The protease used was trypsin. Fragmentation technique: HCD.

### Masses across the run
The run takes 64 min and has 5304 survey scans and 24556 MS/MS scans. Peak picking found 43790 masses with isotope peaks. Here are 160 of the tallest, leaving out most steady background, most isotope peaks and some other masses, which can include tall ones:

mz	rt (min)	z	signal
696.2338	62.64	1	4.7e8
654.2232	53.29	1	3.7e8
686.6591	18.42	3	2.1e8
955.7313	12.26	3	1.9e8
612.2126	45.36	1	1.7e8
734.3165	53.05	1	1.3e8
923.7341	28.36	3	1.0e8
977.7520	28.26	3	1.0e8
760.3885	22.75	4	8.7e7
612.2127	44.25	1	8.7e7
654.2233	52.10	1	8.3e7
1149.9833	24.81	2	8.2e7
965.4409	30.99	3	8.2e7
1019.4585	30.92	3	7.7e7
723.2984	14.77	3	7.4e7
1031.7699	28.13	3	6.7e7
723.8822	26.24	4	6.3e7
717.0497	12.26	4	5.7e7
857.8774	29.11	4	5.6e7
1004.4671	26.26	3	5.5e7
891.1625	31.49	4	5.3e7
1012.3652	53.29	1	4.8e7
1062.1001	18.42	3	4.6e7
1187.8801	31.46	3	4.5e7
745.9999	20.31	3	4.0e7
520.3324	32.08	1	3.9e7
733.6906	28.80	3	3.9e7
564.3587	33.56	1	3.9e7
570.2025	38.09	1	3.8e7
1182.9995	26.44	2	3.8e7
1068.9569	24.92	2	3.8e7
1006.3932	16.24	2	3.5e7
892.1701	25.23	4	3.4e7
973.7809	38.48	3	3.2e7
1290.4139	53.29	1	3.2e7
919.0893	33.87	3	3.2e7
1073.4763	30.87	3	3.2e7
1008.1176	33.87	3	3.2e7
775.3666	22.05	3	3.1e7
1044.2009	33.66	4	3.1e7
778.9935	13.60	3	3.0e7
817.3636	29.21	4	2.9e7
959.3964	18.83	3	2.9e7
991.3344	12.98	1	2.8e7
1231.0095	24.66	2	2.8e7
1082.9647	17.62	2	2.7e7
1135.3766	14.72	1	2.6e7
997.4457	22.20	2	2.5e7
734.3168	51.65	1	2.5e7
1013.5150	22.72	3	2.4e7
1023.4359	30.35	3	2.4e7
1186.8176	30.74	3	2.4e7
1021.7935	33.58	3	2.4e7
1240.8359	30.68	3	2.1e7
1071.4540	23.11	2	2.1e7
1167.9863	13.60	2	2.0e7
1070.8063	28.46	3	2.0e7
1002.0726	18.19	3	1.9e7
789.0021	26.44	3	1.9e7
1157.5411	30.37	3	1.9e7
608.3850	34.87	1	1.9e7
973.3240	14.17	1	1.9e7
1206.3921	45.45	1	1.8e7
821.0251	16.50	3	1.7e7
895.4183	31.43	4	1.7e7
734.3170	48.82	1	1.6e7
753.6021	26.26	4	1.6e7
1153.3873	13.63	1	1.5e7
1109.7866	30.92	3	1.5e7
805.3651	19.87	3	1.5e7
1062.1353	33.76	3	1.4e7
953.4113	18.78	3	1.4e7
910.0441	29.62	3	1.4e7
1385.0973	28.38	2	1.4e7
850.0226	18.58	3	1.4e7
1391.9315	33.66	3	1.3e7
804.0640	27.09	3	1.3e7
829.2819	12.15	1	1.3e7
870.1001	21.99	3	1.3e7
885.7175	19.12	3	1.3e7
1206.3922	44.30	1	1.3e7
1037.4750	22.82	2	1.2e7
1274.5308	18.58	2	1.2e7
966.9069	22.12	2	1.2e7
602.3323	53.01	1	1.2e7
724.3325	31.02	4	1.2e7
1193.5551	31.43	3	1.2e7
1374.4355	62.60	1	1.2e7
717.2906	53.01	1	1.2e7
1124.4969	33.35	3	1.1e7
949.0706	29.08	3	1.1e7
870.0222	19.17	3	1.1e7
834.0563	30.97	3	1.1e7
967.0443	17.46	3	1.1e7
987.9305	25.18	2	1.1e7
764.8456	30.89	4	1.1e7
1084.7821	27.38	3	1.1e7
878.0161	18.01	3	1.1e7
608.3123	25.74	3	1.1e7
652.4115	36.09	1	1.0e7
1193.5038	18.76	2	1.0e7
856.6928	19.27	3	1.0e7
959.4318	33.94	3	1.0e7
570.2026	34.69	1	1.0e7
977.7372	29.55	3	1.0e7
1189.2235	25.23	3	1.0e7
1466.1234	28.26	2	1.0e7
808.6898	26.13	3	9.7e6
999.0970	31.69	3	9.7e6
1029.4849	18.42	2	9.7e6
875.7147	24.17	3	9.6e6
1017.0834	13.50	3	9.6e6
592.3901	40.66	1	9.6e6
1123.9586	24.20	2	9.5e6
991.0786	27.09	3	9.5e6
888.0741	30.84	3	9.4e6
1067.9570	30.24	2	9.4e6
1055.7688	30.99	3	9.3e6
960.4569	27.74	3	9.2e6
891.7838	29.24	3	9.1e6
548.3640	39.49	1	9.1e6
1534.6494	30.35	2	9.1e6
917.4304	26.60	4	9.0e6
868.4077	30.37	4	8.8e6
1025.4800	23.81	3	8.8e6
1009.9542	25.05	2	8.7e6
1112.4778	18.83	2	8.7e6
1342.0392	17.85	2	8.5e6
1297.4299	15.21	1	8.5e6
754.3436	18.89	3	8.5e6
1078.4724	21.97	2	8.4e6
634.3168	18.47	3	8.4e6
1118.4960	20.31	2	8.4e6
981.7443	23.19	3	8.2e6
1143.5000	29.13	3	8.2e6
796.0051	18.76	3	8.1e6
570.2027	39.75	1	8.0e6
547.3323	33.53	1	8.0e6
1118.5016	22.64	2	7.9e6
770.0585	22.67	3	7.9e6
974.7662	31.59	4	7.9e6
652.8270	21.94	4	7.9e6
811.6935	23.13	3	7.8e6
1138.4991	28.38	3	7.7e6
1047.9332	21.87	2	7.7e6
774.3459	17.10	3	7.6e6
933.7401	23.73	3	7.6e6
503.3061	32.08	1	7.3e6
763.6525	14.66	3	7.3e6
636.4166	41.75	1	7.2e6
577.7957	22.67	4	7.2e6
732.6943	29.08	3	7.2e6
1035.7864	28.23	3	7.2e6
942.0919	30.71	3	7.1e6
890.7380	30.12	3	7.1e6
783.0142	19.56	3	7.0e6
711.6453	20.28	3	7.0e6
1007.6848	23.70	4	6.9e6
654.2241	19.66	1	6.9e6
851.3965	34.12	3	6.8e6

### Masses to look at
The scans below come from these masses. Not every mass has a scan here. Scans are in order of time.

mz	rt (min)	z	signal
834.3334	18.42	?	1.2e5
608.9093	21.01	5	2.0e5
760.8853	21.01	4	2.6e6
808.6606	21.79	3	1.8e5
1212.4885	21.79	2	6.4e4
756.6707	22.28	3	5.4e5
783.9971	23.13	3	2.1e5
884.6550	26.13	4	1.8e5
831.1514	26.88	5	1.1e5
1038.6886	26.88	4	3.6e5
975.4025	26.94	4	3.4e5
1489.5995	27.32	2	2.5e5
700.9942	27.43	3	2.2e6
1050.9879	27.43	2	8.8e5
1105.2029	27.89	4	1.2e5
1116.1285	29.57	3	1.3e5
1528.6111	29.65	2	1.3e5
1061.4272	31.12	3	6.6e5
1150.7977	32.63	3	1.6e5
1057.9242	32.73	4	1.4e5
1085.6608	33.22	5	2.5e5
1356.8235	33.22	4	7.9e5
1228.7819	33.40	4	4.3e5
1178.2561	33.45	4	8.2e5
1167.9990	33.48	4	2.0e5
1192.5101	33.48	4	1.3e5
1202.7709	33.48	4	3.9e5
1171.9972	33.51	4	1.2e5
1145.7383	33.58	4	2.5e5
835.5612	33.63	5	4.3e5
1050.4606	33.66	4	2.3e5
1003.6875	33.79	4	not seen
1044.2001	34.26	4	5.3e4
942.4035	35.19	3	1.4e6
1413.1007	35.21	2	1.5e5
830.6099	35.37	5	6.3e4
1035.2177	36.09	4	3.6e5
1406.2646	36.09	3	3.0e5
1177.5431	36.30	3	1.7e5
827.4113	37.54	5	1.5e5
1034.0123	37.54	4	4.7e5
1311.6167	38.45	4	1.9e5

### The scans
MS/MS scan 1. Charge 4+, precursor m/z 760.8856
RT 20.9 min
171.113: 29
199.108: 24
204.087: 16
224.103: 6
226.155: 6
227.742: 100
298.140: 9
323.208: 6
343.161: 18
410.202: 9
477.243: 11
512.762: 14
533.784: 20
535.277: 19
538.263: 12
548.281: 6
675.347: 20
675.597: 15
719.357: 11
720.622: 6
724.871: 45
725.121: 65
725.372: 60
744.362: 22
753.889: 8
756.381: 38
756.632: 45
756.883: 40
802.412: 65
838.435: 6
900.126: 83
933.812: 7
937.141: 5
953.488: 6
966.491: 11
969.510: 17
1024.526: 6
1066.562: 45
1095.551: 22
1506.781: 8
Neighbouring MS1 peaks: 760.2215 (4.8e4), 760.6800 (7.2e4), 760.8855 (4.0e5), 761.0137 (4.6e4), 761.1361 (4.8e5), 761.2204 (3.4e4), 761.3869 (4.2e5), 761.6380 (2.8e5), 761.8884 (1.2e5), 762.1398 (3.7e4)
Rank 1: GSPTPSGTRPTAGQAAPPSQQPPKPQEQSR [tentative]
Fragment assignments: internal-PT-CO (171.113), internal-PT (199.108), b3-H2O+ (224.103), internal-PK (226.155), internal-PPK (323.208), b4+ (343.161), internal-PPSQ (410.202), y9++ (533.784), y14+++ (535.277), internal-PPSQQ (538.263), b16++ (719.357), y28++++ (724.871), y28++++ M+1 (725.121), y28++++ M+2 (725.372), y6+ (744.362), y13++ (753.889), p-H2O++++ (756.381), p-NH3++++ (756.632), p-NH3++++ M+1 (756.883), y14++ (802.412), y26+++ (900.126), y27+++ (933.812), y8+ (969.510), y9+ (1066.562)

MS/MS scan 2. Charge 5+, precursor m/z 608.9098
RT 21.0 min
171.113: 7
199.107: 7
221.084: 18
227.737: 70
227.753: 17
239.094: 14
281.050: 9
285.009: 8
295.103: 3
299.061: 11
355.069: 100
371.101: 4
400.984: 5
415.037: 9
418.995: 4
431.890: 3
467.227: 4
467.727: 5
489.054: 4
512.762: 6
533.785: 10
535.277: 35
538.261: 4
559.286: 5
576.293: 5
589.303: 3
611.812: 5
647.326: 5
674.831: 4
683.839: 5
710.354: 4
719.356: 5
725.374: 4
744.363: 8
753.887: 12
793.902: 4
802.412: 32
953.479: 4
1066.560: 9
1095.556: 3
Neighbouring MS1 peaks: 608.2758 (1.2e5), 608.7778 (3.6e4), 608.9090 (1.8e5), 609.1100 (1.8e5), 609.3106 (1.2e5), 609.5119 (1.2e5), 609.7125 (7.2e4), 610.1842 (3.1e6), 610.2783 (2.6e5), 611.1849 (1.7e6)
Rank 1: GSPTPSGTRPTAGQAAPPSQQPPKPQEQSR [tentative]
Fragment assignments: y9++ (533.785), y14+++ (535.277), internal-PPSQQ (538.261), y10-NH3++ (589.303), b15-H2O++ (674.831), b15++ (683.839), b16-H2O++ (710.354), b16++ (719.356), y6+ (744.363), y13++ (753.887), y14-NH3++ (793.902), y14++ (802.412), y9+ (1066.560)

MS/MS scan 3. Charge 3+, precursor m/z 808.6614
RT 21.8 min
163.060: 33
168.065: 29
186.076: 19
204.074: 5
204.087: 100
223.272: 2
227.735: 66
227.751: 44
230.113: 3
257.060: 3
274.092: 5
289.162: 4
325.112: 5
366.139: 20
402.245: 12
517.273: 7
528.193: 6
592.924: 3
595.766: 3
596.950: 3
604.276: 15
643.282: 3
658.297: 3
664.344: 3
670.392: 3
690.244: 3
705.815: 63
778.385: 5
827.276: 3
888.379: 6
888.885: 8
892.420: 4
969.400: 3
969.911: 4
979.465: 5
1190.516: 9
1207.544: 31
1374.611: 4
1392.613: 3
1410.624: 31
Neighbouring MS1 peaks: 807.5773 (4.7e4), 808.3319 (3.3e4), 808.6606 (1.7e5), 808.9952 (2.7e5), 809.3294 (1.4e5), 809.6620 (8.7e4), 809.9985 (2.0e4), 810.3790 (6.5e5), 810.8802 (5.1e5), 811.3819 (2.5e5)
Rank 1: N[Glycan:HexNAc2Hex5]NSNNFDLNR [good]
Fragment assignments: oxonium HexNAc-2H2O (168.065), oxonium HexNAc-H2O (186.076), oxonium HexNAc (204.087), y2+ (289.162), oxonium HexHexNAc (366.139), y3+ (402.245), y4+ (517.273), oxonium Hex2HexNAc (528.193), Y0++ (604.276), y5+ (664.344), Y1++ (705.815), y6+ (778.385), Y3++ (888.379), Y3++ M+1 (888.885), y7+ (892.420), Y4++ (969.400), Y4++ M+1 (969.911), y8+ (979.465), Y0+ (1207.544), Y1+ (1410.624)

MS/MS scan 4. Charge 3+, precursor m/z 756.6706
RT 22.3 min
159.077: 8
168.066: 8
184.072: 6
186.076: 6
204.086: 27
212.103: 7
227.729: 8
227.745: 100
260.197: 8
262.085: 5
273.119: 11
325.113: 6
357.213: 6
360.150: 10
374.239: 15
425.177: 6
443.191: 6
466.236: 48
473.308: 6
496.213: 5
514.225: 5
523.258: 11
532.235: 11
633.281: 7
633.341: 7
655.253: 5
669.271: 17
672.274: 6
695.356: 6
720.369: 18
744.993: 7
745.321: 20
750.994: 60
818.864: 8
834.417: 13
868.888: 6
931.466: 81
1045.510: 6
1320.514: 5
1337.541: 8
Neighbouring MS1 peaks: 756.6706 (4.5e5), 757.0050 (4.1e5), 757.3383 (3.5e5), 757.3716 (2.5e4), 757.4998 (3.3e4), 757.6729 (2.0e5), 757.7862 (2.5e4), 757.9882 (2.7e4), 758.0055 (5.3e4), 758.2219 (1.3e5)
Rank 1: TGNSTATC[Carbamidomethyl]TTNNNPNSC[Carbamidomethyl]VNIK [firm]
Fragment assignments: b2+ (159.077), internal-NP (212.103), y2+ (260.197), internal-TC[Carbamidomethyl] (262.085), b3+ (273.119), y3-NH3+ (357.213), b4+ (360.150), y3+ (374.239), b5-H2O+ (443.191), y8++ (466.236), y4+ (473.308), b6-H2O+ (514.225), y9++ (523.258), b6+ (532.235), b7+ (633.281), y5+ (633.341), internal-PNSC[Carbamidomethyl]VN (672.274), y6+ (720.369), p-NH3+++ (750.994), y7+ (834.417), y15++ (868.888), y8+ (931.466), y9+ (1045.510), b13-NH3+ (1320.514), b13+ (1337.541)

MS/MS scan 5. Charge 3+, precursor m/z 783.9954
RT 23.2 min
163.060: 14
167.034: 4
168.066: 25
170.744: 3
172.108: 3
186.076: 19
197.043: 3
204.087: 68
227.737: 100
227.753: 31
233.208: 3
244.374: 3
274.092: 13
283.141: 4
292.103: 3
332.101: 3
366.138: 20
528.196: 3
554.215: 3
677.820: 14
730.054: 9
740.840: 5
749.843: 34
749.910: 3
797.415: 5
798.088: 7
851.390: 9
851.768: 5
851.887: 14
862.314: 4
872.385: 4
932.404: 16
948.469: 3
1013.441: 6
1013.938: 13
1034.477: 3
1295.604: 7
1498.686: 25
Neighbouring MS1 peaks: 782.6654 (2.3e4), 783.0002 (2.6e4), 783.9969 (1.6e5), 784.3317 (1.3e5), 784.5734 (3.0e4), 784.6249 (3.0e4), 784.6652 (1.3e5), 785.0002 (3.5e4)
Rank 1: DFQYNEEEMRADKEEM[Oxidation]NR [speculative]; or DFQYNEEEM[Oxidation]RADKEEMNR [speculative]
Too few site-determining ions to place the modification firmly.
Fragment assignments (best match): b4+ (554.215), y10+ (1295.604)

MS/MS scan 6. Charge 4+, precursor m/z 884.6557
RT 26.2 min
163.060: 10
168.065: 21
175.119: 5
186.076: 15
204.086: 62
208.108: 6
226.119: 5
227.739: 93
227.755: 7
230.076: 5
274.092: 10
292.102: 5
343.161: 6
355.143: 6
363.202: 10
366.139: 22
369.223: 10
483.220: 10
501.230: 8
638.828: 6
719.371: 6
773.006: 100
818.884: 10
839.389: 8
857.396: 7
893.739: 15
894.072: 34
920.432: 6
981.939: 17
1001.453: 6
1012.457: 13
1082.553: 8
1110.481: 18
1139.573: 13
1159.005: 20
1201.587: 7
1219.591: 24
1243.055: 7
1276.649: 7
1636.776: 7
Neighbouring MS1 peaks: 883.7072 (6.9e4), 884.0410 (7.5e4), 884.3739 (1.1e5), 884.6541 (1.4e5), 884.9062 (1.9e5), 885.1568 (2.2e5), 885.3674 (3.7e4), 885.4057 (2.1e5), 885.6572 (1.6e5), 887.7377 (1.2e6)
Rank 1: GTPSGTPATSPPPAPPC[Carbamidomethyl]PQDDC[Carbamidomethyl]AHGPASQASATPPR [good]
Fragment assignments: y1+ (175.119), internal-PQ (226.119), b4+ (343.161), internal-PPC[Carbamidomethyl] (355.143), internal-PPPA (363.202), y3+ (369.223), b6-H2O+ (483.220), b6+ (501.230), y13++ (638.828), y22+++ (773.006), b10-H2O+ (839.389), b10+ (857.396), y26+++ (893.739), y26+++ M+1 (894.072), y19++ (981.939), y30+++ (1012.457), y11+ (1082.553), y21++ (1110.481), y12+ (1139.573), y22++ (1159.005), b14-H2O+ (1201.587), b14+ (1219.591), y24++ (1243.055), y13+ (1276.649)

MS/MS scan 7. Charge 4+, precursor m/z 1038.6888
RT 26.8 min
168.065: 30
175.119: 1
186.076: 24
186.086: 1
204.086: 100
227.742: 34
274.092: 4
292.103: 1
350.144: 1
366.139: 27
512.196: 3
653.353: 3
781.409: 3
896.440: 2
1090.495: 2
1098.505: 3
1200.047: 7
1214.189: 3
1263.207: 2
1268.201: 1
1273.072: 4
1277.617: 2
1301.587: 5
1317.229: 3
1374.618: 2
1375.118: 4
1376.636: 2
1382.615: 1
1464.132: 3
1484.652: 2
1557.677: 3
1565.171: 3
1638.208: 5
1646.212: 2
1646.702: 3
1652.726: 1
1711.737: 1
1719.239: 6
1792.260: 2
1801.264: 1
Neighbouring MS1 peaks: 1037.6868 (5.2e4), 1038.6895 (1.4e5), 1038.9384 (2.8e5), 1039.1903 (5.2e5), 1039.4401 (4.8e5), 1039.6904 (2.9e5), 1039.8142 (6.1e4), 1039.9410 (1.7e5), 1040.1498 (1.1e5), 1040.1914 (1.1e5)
Rank 1: SQTNLTNC[Carbamidomethyl]PFHDQPHLMR plus an N-glycan near 1956 Da; its composition is open [good]
Fragment assignments: oxonium HexNAc-2H2O (168.065), y1+ (175.119), oxonium HexNAc-H2O (186.076), oxonium HexNAc (204.086), oxonium HexHexNAc (366.139), oxonium HexHexNAcFuc (512.196), y5+ (653.353), y6+ (781.409), y7+ (896.440), Y0++ (1098.505), Y1++ (1200.047), Y1+Fuc++ (1273.072), y10+ (1277.617), Y2++ (1301.587), Y2+Fuc++ (1374.618), Y2+Fuc++ M+1 (1375.118), Y3++ (1382.615), y13+ (1652.726)

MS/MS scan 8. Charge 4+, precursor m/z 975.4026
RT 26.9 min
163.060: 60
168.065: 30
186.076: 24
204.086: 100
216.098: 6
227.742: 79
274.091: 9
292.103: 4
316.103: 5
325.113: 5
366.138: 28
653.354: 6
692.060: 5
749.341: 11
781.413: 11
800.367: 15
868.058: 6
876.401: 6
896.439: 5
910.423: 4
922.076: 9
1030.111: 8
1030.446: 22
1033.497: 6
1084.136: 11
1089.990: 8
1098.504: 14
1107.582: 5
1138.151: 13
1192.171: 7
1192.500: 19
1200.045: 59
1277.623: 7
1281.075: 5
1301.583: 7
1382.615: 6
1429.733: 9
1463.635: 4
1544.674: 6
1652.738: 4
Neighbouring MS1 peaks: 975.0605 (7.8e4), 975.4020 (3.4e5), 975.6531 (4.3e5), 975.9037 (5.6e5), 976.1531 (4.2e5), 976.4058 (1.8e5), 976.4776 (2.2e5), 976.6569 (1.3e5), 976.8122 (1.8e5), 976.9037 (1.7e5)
Rank 1: SQTNLTNC[Carbamidomethyl]PFHDQPHLMR carrying about 1703 Da of N-glycan of unsettled composition [good]
Fragment assignments: oxonium HexNAc-2H2O (168.065), oxonium HexNAc-H2O (186.076), oxonium HexNAc (204.086), b2+ (216.098), oxonium HexHexNAc (366.138), y5+ (653.354), y6+ (781.413), Y1+++ (800.367), Y2+++ (868.058), y7+ (896.439), Y3+++ (922.076), Y5+++ (1030.111), Y5+++ M+1 (1030.446), y8+ (1033.497), Y0++ (1098.504), Y1++ (1200.045), y10+ (1277.623), Y2++ (1301.583), Y3++ (1382.615), Y4++ (1463.635), Y5++ (1544.674), y13+ (1652.738)

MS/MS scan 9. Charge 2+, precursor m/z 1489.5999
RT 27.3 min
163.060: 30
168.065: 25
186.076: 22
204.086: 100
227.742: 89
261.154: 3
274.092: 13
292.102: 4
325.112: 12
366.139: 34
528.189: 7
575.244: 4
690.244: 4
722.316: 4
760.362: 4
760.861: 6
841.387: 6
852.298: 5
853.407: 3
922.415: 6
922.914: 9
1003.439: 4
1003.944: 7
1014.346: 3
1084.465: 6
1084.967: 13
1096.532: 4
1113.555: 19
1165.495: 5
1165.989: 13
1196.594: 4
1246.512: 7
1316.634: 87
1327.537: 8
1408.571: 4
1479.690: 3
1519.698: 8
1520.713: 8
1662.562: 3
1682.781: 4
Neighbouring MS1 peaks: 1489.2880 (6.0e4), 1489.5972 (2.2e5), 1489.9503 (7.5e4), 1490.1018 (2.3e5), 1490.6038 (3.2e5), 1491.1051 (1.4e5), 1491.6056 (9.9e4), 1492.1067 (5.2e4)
Rank 1: unidentified

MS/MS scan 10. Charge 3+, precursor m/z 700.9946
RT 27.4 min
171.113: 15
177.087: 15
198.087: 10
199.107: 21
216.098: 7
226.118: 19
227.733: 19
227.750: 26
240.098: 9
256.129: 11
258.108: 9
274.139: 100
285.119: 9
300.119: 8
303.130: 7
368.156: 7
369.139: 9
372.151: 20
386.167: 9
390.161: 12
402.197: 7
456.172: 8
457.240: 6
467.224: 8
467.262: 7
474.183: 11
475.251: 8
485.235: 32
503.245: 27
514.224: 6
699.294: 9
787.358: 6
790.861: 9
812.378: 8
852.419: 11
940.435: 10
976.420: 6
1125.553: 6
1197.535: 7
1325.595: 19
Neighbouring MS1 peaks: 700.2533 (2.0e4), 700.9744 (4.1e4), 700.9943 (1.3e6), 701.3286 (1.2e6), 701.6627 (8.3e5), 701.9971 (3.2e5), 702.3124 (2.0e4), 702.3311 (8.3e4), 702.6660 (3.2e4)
Rank 1: SSQSLPSDSSPQLQQEQPTG [good]
Fragment assignments: internal-PT-CO (171.113), y2+ (177.087), internal-SQ-H2O (198.087), internal-PT (199.107), internal-SQ (216.098), internal-PQ (226.118), internal-QE-H2O (240.098), y3-H2O+ (256.129), internal-QE (258.108), y3+ (274.139), b3-H2O+ (285.119), internal-PSD (300.119), b3+ (303.130), internal-QQE-H2O (368.156), b4-H2O+ (372.151), internal-QQE (386.167), b4+ (390.161), y4+ (402.197), internal-PQLQ (467.262), internal-PSDSS (474.183), a5+ (475.251), b5-H2O+ (485.235), b5+ (503.245), internal-QQEQ (514.224), y7+ (787.358), b10+ (976.420), y10+ (1125.553)

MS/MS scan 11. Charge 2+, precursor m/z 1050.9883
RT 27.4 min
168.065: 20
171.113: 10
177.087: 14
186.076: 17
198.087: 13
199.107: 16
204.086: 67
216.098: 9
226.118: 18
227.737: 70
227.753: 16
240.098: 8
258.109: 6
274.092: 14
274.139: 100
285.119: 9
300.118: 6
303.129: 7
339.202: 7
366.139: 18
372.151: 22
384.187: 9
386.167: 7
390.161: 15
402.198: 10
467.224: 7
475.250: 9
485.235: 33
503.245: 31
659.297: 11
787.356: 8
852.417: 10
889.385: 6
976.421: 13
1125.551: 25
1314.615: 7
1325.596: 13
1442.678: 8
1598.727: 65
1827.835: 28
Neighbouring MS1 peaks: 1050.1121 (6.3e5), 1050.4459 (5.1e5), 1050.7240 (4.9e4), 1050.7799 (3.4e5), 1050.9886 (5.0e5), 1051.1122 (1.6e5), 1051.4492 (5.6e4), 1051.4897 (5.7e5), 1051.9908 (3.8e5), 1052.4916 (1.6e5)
The same neutral mass as scan 10, at another charge and at about the same time. Shared peaks include scan 10's b4+, b5+, b10+, y2+, y3+, y4+, y7+ and y10+.
Rank 1: SSQSLPSDSSPQLQQEQPTG [firm]
Fragment assignments: internal-PT-CO (171.113), y2+ (177.087), internal-SQ-H2O (198.087), internal-PT (199.107), internal-SQ (216.098), internal-PQ (226.118), internal-QE-H2O (240.098), internal-QE (258.109), y3+ (274.139), b3-H2O+ (285.119), internal-PSD (300.118), b3+ (303.129), internal-PQL (339.202), b4-H2O+ (372.151), y4-H2O+ (384.187), internal-QQE (386.167), b4+ (390.161), y4+ (402.198), a5+ (475.250), b5-H2O+ (485.235), b5+ (503.245), y6+ (659.297), y7+ (787.356), b9+ (889.385), b10+ (976.421), y10+ (1125.551), b13+ (1314.615), b14+ (1442.678), y15+ (1598.727), b17+ (1827.835)

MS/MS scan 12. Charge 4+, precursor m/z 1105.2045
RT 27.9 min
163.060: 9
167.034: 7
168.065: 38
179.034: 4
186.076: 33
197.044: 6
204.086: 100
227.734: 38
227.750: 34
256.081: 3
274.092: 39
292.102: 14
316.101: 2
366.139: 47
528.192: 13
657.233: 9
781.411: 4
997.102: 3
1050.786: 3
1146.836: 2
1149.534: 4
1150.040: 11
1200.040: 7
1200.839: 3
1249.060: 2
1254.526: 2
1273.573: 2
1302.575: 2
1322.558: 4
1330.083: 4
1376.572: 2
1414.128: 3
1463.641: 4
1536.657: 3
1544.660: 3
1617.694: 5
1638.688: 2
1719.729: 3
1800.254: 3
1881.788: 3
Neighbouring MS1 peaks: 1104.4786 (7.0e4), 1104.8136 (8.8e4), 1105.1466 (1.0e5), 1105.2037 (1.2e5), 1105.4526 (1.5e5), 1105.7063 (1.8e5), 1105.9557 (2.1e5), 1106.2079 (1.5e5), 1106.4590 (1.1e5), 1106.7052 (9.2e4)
Rank 1: not identified

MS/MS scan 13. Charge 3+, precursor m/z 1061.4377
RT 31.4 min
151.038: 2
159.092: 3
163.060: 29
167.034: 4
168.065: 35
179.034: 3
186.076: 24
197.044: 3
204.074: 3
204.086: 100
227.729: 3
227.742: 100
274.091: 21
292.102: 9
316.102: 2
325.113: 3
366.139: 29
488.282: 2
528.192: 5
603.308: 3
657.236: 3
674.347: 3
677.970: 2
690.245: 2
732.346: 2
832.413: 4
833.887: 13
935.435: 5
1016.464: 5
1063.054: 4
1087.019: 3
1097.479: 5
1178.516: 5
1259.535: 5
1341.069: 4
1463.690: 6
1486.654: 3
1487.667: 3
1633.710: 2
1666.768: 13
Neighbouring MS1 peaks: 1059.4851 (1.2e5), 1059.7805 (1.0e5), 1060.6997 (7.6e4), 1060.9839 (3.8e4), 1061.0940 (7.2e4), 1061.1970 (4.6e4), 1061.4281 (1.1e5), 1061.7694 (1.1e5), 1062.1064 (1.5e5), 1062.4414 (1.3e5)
Rank 1: unidentified

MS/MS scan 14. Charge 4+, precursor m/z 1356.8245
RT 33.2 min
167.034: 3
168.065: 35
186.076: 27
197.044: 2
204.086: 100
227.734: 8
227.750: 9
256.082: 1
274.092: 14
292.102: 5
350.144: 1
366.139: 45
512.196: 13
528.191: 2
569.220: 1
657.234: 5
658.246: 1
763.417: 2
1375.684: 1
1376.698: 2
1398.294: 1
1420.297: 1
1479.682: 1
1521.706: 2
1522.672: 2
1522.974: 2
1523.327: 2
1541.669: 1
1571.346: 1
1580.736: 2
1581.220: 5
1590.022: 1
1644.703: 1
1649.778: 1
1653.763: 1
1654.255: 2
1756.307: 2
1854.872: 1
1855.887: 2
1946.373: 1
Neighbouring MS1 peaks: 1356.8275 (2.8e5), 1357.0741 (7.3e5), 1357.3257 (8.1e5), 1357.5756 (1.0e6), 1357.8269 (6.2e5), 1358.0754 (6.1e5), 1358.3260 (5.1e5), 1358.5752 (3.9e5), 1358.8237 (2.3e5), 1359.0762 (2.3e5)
Rank 1: no peptide assigned

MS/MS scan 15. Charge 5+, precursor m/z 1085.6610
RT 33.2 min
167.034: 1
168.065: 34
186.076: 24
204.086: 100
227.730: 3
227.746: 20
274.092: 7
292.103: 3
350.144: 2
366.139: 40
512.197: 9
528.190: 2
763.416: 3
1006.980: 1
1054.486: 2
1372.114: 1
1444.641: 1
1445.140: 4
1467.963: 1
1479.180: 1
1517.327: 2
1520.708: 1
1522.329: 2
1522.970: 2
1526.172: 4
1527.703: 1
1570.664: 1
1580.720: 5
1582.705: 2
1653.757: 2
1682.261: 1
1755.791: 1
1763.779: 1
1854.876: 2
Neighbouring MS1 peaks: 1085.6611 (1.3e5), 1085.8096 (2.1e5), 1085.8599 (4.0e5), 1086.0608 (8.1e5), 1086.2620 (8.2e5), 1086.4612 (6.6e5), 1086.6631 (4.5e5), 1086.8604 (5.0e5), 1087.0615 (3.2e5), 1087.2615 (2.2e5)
Rank 1: unidentified

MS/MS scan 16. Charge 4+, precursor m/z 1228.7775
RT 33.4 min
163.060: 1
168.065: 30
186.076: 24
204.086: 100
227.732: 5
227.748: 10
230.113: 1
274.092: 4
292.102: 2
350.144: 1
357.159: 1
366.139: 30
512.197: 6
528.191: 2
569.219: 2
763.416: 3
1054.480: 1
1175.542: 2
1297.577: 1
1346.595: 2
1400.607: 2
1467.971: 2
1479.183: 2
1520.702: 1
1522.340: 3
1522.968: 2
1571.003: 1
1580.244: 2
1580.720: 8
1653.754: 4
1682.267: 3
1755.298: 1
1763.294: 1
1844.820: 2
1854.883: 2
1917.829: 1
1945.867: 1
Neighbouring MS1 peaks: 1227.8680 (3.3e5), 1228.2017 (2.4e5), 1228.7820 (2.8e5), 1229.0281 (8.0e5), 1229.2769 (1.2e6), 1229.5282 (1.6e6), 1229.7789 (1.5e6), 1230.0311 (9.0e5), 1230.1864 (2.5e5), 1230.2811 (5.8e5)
Rank 1: no peptide assigned

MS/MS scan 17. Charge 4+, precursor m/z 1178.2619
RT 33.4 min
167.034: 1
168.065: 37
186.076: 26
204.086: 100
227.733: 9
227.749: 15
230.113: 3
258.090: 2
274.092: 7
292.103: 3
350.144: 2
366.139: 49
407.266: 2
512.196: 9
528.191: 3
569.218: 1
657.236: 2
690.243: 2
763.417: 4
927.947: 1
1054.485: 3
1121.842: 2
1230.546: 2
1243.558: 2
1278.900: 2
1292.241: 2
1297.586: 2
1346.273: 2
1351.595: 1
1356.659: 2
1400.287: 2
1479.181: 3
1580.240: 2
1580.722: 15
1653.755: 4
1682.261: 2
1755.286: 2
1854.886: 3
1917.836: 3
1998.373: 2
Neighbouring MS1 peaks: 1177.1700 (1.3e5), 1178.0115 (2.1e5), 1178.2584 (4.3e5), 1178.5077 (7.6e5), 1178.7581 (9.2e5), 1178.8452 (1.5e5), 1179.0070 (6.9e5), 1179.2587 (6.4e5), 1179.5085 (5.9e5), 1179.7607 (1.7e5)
Rank 1: no reliable match

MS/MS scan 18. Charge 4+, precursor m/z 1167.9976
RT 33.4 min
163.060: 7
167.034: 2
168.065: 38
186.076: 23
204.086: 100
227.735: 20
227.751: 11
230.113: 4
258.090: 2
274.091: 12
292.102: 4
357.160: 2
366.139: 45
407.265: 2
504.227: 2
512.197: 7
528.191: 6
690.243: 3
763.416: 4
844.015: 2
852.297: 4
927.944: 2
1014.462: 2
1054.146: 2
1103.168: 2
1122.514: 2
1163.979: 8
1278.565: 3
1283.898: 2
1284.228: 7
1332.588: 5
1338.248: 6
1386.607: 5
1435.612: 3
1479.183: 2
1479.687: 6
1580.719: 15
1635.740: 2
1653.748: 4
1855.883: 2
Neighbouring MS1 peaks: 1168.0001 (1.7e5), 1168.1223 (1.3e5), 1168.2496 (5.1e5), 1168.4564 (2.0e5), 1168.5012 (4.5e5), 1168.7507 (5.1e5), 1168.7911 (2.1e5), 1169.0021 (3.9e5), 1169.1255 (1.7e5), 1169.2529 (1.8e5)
Rank 1: unassigned

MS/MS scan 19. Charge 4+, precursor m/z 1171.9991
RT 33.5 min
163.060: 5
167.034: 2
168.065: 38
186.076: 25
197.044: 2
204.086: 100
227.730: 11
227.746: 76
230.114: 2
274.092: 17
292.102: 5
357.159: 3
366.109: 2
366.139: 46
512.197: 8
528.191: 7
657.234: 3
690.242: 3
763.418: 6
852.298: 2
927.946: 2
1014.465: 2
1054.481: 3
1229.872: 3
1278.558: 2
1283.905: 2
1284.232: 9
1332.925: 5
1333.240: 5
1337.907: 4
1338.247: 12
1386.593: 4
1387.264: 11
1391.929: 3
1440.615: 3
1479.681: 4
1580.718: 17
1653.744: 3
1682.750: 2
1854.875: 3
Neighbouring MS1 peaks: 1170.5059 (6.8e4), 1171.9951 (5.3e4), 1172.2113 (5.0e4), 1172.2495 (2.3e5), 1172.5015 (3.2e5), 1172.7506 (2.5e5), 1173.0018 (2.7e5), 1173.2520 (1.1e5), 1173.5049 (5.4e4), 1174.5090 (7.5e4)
Rank 1: no reliable match

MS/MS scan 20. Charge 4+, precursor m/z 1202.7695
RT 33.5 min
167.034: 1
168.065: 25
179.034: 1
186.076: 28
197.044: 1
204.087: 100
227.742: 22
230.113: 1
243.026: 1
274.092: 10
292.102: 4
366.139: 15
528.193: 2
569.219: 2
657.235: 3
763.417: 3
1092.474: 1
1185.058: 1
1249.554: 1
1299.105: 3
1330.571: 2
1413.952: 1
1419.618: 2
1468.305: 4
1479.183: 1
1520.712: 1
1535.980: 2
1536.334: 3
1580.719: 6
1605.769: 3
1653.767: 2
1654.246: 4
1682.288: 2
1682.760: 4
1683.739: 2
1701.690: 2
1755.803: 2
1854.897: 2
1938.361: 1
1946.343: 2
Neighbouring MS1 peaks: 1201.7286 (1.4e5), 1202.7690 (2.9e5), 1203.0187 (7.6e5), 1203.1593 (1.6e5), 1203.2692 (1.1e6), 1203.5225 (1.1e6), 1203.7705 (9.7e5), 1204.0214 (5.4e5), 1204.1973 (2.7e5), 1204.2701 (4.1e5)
Rank 1: no reliable match

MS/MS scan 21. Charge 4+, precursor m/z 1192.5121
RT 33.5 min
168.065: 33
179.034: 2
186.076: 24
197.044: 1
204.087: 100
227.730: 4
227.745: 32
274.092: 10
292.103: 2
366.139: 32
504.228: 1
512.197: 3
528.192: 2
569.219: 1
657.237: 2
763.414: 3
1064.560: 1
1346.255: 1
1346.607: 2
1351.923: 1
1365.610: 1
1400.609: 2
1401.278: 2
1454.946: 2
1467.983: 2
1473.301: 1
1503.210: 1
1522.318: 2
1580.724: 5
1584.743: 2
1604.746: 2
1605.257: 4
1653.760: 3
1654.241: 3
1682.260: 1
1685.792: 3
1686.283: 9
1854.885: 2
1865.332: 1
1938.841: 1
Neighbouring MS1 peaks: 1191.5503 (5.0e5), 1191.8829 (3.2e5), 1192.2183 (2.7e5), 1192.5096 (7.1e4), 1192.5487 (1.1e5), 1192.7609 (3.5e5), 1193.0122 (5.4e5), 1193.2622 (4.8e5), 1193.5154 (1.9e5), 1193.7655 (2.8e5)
Rank 1: unassigned

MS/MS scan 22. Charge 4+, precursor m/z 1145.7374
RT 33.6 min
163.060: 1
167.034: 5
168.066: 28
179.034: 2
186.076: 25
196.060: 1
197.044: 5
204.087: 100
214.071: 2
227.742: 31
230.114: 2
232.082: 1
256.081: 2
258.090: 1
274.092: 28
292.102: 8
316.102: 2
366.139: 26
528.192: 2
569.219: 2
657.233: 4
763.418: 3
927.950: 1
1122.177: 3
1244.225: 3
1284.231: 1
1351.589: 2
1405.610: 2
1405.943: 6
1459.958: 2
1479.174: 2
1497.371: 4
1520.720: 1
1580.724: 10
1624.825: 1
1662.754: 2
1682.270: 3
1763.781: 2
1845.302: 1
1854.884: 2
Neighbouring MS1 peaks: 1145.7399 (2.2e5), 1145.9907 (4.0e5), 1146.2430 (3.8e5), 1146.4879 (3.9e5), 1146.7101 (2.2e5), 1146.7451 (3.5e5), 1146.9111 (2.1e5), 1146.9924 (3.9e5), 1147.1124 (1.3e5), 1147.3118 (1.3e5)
Rank 1: no peptide assigned

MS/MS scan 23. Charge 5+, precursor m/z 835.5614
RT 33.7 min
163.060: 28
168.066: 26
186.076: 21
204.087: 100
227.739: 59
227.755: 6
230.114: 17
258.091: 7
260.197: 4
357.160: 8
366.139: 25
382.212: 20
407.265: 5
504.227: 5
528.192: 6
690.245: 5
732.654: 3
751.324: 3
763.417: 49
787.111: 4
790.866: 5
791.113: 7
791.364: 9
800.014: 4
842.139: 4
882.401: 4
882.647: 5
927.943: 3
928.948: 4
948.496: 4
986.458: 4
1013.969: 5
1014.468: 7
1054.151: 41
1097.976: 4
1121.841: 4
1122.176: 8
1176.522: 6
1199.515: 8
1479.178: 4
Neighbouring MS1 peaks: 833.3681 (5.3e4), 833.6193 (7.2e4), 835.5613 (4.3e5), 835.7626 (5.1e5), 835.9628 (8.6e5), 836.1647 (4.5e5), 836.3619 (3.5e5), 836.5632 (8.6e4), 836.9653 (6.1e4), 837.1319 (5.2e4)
Rank 1: TQLGN[Glycan:HexNAc2Hex5]C[Carbamidomethyl]SGIGDPTHYGYSTGQPC[Carbamidomethyl]VFIK [good]
Fragment assignments: oxonium HexNAc-2H2O (168.066), oxonium HexNAc-H2O (186.076), oxonium HexNAc (204.087), b2+ (230.114), internal-PC[Carbamidomethyl] (258.091), y2+ (260.197), internal-PC[Carbamidomethyl]V (357.160), oxonium HexHexNAc (366.139), y6++ (382.212), y3+ (407.265), internal-PC[Carbamidomethyl]VF (504.227), oxonium Hex2HexNAc (528.192), y6+ (763.417), Y1++++ (790.866), Y1++++ M+1 (791.113), Y1++++ M+2 (791.364), y16++ (927.943), y8+ (948.496), Y0+++ (986.458), y18++ (1013.969), y18++ M+1 (1014.468), Y1+++ (1054.151), b21++ (1097.976), Y2+++ (1121.841), Y2+++ M+1 (1122.176), Y0++ (1479.178)

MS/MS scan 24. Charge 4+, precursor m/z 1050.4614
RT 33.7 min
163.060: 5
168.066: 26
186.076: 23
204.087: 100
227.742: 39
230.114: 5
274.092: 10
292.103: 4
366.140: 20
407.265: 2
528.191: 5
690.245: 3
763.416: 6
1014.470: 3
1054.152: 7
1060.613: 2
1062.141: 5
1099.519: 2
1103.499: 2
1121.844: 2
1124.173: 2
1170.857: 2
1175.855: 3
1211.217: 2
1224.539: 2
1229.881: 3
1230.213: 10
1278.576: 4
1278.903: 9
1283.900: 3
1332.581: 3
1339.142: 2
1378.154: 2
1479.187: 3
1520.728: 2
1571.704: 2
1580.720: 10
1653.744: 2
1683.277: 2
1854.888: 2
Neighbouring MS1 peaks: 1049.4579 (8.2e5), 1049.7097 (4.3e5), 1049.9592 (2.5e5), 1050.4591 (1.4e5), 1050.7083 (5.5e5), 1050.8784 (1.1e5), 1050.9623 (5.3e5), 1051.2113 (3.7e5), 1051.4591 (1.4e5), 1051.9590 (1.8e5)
Rank 1: no reliable match

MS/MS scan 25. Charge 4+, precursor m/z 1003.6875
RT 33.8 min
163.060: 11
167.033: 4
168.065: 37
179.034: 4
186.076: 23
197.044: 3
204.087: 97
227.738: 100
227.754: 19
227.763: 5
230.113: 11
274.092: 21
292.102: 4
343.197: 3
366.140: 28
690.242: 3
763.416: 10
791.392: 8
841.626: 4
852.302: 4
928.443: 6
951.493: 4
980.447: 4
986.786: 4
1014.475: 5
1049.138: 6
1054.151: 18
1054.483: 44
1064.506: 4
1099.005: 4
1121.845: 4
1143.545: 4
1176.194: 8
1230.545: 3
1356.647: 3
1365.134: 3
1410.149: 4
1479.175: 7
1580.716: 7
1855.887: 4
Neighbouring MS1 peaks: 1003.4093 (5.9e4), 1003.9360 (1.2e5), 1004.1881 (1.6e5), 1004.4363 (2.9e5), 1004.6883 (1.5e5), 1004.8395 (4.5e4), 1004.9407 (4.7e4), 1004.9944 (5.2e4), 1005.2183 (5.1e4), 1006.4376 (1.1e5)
Rank 1: no peptide assigned

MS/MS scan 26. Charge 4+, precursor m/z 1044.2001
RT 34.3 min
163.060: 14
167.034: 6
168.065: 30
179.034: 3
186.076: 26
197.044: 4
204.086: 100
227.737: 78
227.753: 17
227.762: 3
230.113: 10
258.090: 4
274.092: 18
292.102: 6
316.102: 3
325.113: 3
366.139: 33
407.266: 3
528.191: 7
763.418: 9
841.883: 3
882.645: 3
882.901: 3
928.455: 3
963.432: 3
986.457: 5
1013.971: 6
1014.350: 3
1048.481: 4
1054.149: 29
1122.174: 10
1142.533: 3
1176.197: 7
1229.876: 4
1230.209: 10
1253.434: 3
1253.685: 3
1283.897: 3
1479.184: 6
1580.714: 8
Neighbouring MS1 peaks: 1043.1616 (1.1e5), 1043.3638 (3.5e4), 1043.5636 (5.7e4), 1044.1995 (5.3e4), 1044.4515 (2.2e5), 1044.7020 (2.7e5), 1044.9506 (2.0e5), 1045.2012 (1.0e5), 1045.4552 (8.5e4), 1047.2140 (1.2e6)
Rank 1: unassigned

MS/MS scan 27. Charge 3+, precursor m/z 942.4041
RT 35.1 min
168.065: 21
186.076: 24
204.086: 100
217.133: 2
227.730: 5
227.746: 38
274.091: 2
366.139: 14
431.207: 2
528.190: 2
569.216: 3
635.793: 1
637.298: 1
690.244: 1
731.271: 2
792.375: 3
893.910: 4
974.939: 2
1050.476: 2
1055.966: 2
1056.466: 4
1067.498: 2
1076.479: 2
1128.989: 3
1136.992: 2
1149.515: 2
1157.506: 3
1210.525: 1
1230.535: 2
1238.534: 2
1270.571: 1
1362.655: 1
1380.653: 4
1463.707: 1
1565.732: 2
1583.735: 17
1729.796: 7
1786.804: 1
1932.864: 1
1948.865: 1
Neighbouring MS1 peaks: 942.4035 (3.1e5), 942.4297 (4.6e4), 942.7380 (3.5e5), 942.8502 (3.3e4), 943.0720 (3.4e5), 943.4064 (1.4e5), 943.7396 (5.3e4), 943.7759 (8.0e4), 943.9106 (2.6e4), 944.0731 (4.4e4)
Rank 1: EALPFWMN[Glycan:HexNAc4Hex3Fuc1]STGK [good]
Fragment assignments: oxonium HexNAc-2H2O (168.065), oxonium HexNAc-H2O (186.076), oxonium HexNAc (204.086), oxonium HexHexNAc (366.139), internal-PFW (431.207), oxonium Hex2HexNAc (528.190), y6+ (637.298), Y1++ (792.375), Y2++ (893.910), Y3++ (974.939), y9-NH3+ (1050.476), Y4++ (1055.966), Y4++ M+1 (1056.466), y9+ (1067.498), b9+ (1076.479), Y5++ (1136.992), Y0+ (1380.653), Y1+ (1583.735), Y1+Fuc+ (1729.796), Y2+ (1786.804), Y2+Fuc+ (1932.864), Y3+ (1948.865)

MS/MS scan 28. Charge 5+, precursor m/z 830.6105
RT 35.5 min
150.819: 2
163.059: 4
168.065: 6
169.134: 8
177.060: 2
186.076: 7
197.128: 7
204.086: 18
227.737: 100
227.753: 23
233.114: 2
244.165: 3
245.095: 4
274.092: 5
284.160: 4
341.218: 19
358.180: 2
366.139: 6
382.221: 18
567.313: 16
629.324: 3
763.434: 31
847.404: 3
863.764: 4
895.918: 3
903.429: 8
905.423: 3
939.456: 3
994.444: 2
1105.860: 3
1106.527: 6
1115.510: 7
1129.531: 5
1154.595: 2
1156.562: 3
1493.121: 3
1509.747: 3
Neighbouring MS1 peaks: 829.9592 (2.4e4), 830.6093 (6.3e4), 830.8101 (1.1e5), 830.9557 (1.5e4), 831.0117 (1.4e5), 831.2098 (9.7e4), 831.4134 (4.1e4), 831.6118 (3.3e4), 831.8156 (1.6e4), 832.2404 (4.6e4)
Rank 1: APSHQGPVEPDPM[Oxidation]LSFTPVTLQSRPEPSSGDGAPVPEPPK [tentative]
Fragment assignments: y2+ (244.165), y5++ (284.160), y3+ (341.218), internal-PM[Oxidation]L (358.180), y7++ (382.221), y5+ (567.313), y7+ (763.434), b24+++ (863.764), b9+ (903.429), b32+++ (1105.860), b11+ (1115.510), b33+++ (1129.531)

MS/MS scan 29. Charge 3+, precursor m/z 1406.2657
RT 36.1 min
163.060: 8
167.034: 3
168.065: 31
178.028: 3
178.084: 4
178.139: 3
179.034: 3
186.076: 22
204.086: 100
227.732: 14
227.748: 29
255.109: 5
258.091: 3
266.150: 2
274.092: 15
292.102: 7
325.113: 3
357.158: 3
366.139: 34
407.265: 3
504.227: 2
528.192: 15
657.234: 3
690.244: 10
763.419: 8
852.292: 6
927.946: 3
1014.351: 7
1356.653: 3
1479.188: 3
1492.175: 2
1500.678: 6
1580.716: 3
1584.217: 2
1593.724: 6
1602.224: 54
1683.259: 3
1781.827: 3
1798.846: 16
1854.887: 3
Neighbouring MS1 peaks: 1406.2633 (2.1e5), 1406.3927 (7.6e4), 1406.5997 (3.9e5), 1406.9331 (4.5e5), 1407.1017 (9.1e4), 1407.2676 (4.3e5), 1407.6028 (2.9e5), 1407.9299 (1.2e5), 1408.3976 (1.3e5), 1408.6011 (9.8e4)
Rank 1: none found

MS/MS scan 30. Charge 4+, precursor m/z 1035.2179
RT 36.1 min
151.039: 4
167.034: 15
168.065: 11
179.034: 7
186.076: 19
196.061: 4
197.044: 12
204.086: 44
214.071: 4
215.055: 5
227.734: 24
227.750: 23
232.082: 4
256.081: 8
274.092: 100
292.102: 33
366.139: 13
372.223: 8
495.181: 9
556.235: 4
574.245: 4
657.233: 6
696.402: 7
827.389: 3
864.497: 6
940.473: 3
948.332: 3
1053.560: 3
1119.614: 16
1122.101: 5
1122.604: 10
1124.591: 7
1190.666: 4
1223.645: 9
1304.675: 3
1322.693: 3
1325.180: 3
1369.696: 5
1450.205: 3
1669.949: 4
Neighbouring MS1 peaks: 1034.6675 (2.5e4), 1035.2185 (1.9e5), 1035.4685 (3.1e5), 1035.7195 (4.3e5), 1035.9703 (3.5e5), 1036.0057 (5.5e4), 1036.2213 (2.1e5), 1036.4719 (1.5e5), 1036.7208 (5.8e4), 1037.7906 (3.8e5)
Rank 1: unassigned

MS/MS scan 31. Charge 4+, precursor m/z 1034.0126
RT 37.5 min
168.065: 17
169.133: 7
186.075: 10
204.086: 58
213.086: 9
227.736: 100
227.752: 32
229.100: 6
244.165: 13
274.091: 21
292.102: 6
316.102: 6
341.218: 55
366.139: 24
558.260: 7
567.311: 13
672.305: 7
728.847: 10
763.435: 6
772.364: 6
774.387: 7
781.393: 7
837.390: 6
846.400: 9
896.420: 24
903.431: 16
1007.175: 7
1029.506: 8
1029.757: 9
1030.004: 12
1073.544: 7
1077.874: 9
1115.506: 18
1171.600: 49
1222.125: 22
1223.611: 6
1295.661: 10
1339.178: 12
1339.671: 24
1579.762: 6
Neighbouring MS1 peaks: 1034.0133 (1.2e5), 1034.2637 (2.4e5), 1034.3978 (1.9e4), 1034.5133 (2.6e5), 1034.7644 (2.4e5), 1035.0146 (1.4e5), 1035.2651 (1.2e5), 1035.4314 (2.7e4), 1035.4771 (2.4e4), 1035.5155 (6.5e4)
Rank 1: APSHQGPVEPDPMLSFTPVTLQSRPEPSSGDGAPVPEPPK [good]
Fragment assignments: internal-PD (213.086), internal-PM (229.100), y2+ (244.165), y3+ (341.218), b11++ (558.260), y5+ (567.311), b13++ (672.305), b14++ (728.847), y7+ (763.435), b15++ (772.364), b8+ (774.387), b16-NH3++ (837.390), b17++ (896.420), b9+ (903.431), p-H2O++++ (1029.506), p-NH3++++ (1029.757), p-NH3++++ M+1 (1030.004), y21++ (1073.544), b11+ (1115.506), y23++ (1171.600), y24++ (1222.125), y25++ (1295.661), y26++ (1339.178), y26++ M+1 (1339.671)

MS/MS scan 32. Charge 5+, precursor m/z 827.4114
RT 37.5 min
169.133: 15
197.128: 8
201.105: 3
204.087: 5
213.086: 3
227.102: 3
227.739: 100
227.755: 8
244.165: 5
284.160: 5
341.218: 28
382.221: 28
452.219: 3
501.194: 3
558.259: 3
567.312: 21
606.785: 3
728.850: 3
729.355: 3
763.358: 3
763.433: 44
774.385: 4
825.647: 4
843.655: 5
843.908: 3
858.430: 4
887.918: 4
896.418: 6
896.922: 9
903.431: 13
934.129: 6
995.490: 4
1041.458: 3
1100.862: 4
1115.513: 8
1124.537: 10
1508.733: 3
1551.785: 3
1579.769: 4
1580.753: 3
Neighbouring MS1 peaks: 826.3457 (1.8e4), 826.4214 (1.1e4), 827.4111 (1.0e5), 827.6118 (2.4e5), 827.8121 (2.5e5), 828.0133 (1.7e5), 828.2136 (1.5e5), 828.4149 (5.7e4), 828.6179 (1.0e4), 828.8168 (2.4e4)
The same neutral mass as scan 31, at another charge and at about the same time. Shared peaks include that scan's b11+, b11++, b14++, b17++, y2+, y3+, y5+ and y7+.
Rank 1: APSHQGPVEPDPMLSFTPVTLQSRPEPSSGDGAPVPEPPK [good]
Fragment assignments: internal-PV-CO (169.133), internal-PV (197.128), internal-PD (213.086), internal-EP (227.102), y2+ (244.165), y5++ (284.160), y3+ (341.218), y7++ (382.221), b9++ (452.219), internal-PSSGDG (501.194), b11++ (558.259), y5+ (567.312), b12++ (606.785), b14++ (728.850), b14++ M+1 (729.355), b15-H2O++ (763.358), y7+ (763.433), b8+ (774.385), b24+++ (858.430), b17++ (896.418), b17++ M+1 (896.922), b9+ (903.431), b11+ (1115.513)

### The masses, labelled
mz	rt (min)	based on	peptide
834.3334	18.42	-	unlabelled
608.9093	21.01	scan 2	GSPTPSGTRPTAGQAAPPSQQPPKPQEQSR (uncertain)
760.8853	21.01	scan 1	GSPTPSGTRPTAGQAAPPSQQPPKPQEQSR (uncertain)
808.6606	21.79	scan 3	N[Glycan:HexNAc2Hex5]NSNNFDLNR
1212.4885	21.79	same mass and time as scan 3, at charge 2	N[Glycan:HexNAc2Hex5]NSNNFDLNR
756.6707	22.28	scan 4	TGNSTATC[Carbamidomethyl]TTNNNPNSC[Carbamidomethyl]VNIK
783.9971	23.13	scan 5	DFQYNEEEMRADKEEM[Oxidation]NR (only a guess)
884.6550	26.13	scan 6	GTPSGTPATSPPPAPPC[Carbamidomethyl]PQDDC[Carbamidomethyl]AHGPASQASATPPR
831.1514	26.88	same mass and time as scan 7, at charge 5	SQTNLTNC[Carbamidomethyl]PFHDQPHLMR plus an N-glycan near 1956 Da; its composition is open
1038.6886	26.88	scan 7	SQTNLTNC[Carbamidomethyl]PFHDQPHLMR with an N-glycan of about 1956 Da, composition not settled
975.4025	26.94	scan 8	SQTNLTNC[Carbamidomethyl]PFHDQPHLMR with an N-glycan of about 1703 Da, composition not settled
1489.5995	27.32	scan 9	unlabelled
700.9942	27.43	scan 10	SSQSLPSDSSPQLQQEQPTG
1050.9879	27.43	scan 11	SSQSLPSDSSPQLQQEQPTG
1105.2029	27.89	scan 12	unlabelled
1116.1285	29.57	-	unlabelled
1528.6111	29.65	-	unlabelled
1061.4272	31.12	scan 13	unlabelled
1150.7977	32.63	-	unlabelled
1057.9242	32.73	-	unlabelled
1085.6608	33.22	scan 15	unlabelled
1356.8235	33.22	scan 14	unlabelled
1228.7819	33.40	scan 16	unlabelled
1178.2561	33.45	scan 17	unlabelled
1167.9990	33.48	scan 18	unlabelled
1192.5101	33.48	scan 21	unlabelled
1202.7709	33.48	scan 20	unlabelled
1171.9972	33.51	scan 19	unlabelled
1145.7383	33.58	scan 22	unlabelled
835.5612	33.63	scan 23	TQLGN[Glycan:HexNAc2Hex5]C[Carbamidomethyl]SGIGDPTHYGYSTGQPC[Carbamidomethyl]VFIK
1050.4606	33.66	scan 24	unlabelled
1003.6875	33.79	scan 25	unlabelled
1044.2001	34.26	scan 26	unlabelled
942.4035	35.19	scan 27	EALPFWMN[Glycan:HexNAc4Hex3Fuc1]STGK
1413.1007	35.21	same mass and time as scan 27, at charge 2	EALPFWMN[Glycan:HexNAc4Hex3Fuc1]STGK
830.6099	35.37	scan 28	APSHQGPVEPDPM[Oxidation]LSFTPVTLQSRPEPSSGDGAPVPEPPK (uncertain)
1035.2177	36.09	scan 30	unlabelled
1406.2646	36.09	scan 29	unlabelled
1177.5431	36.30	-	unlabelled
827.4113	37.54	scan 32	APSHQGPVEPDPMLSFTPVTLQSRPEPSSGDGAPVPEPPK
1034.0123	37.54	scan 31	APSHQGPVEPDPMLSFTPVTLQSRPEPSSGDGAPVPEPPK
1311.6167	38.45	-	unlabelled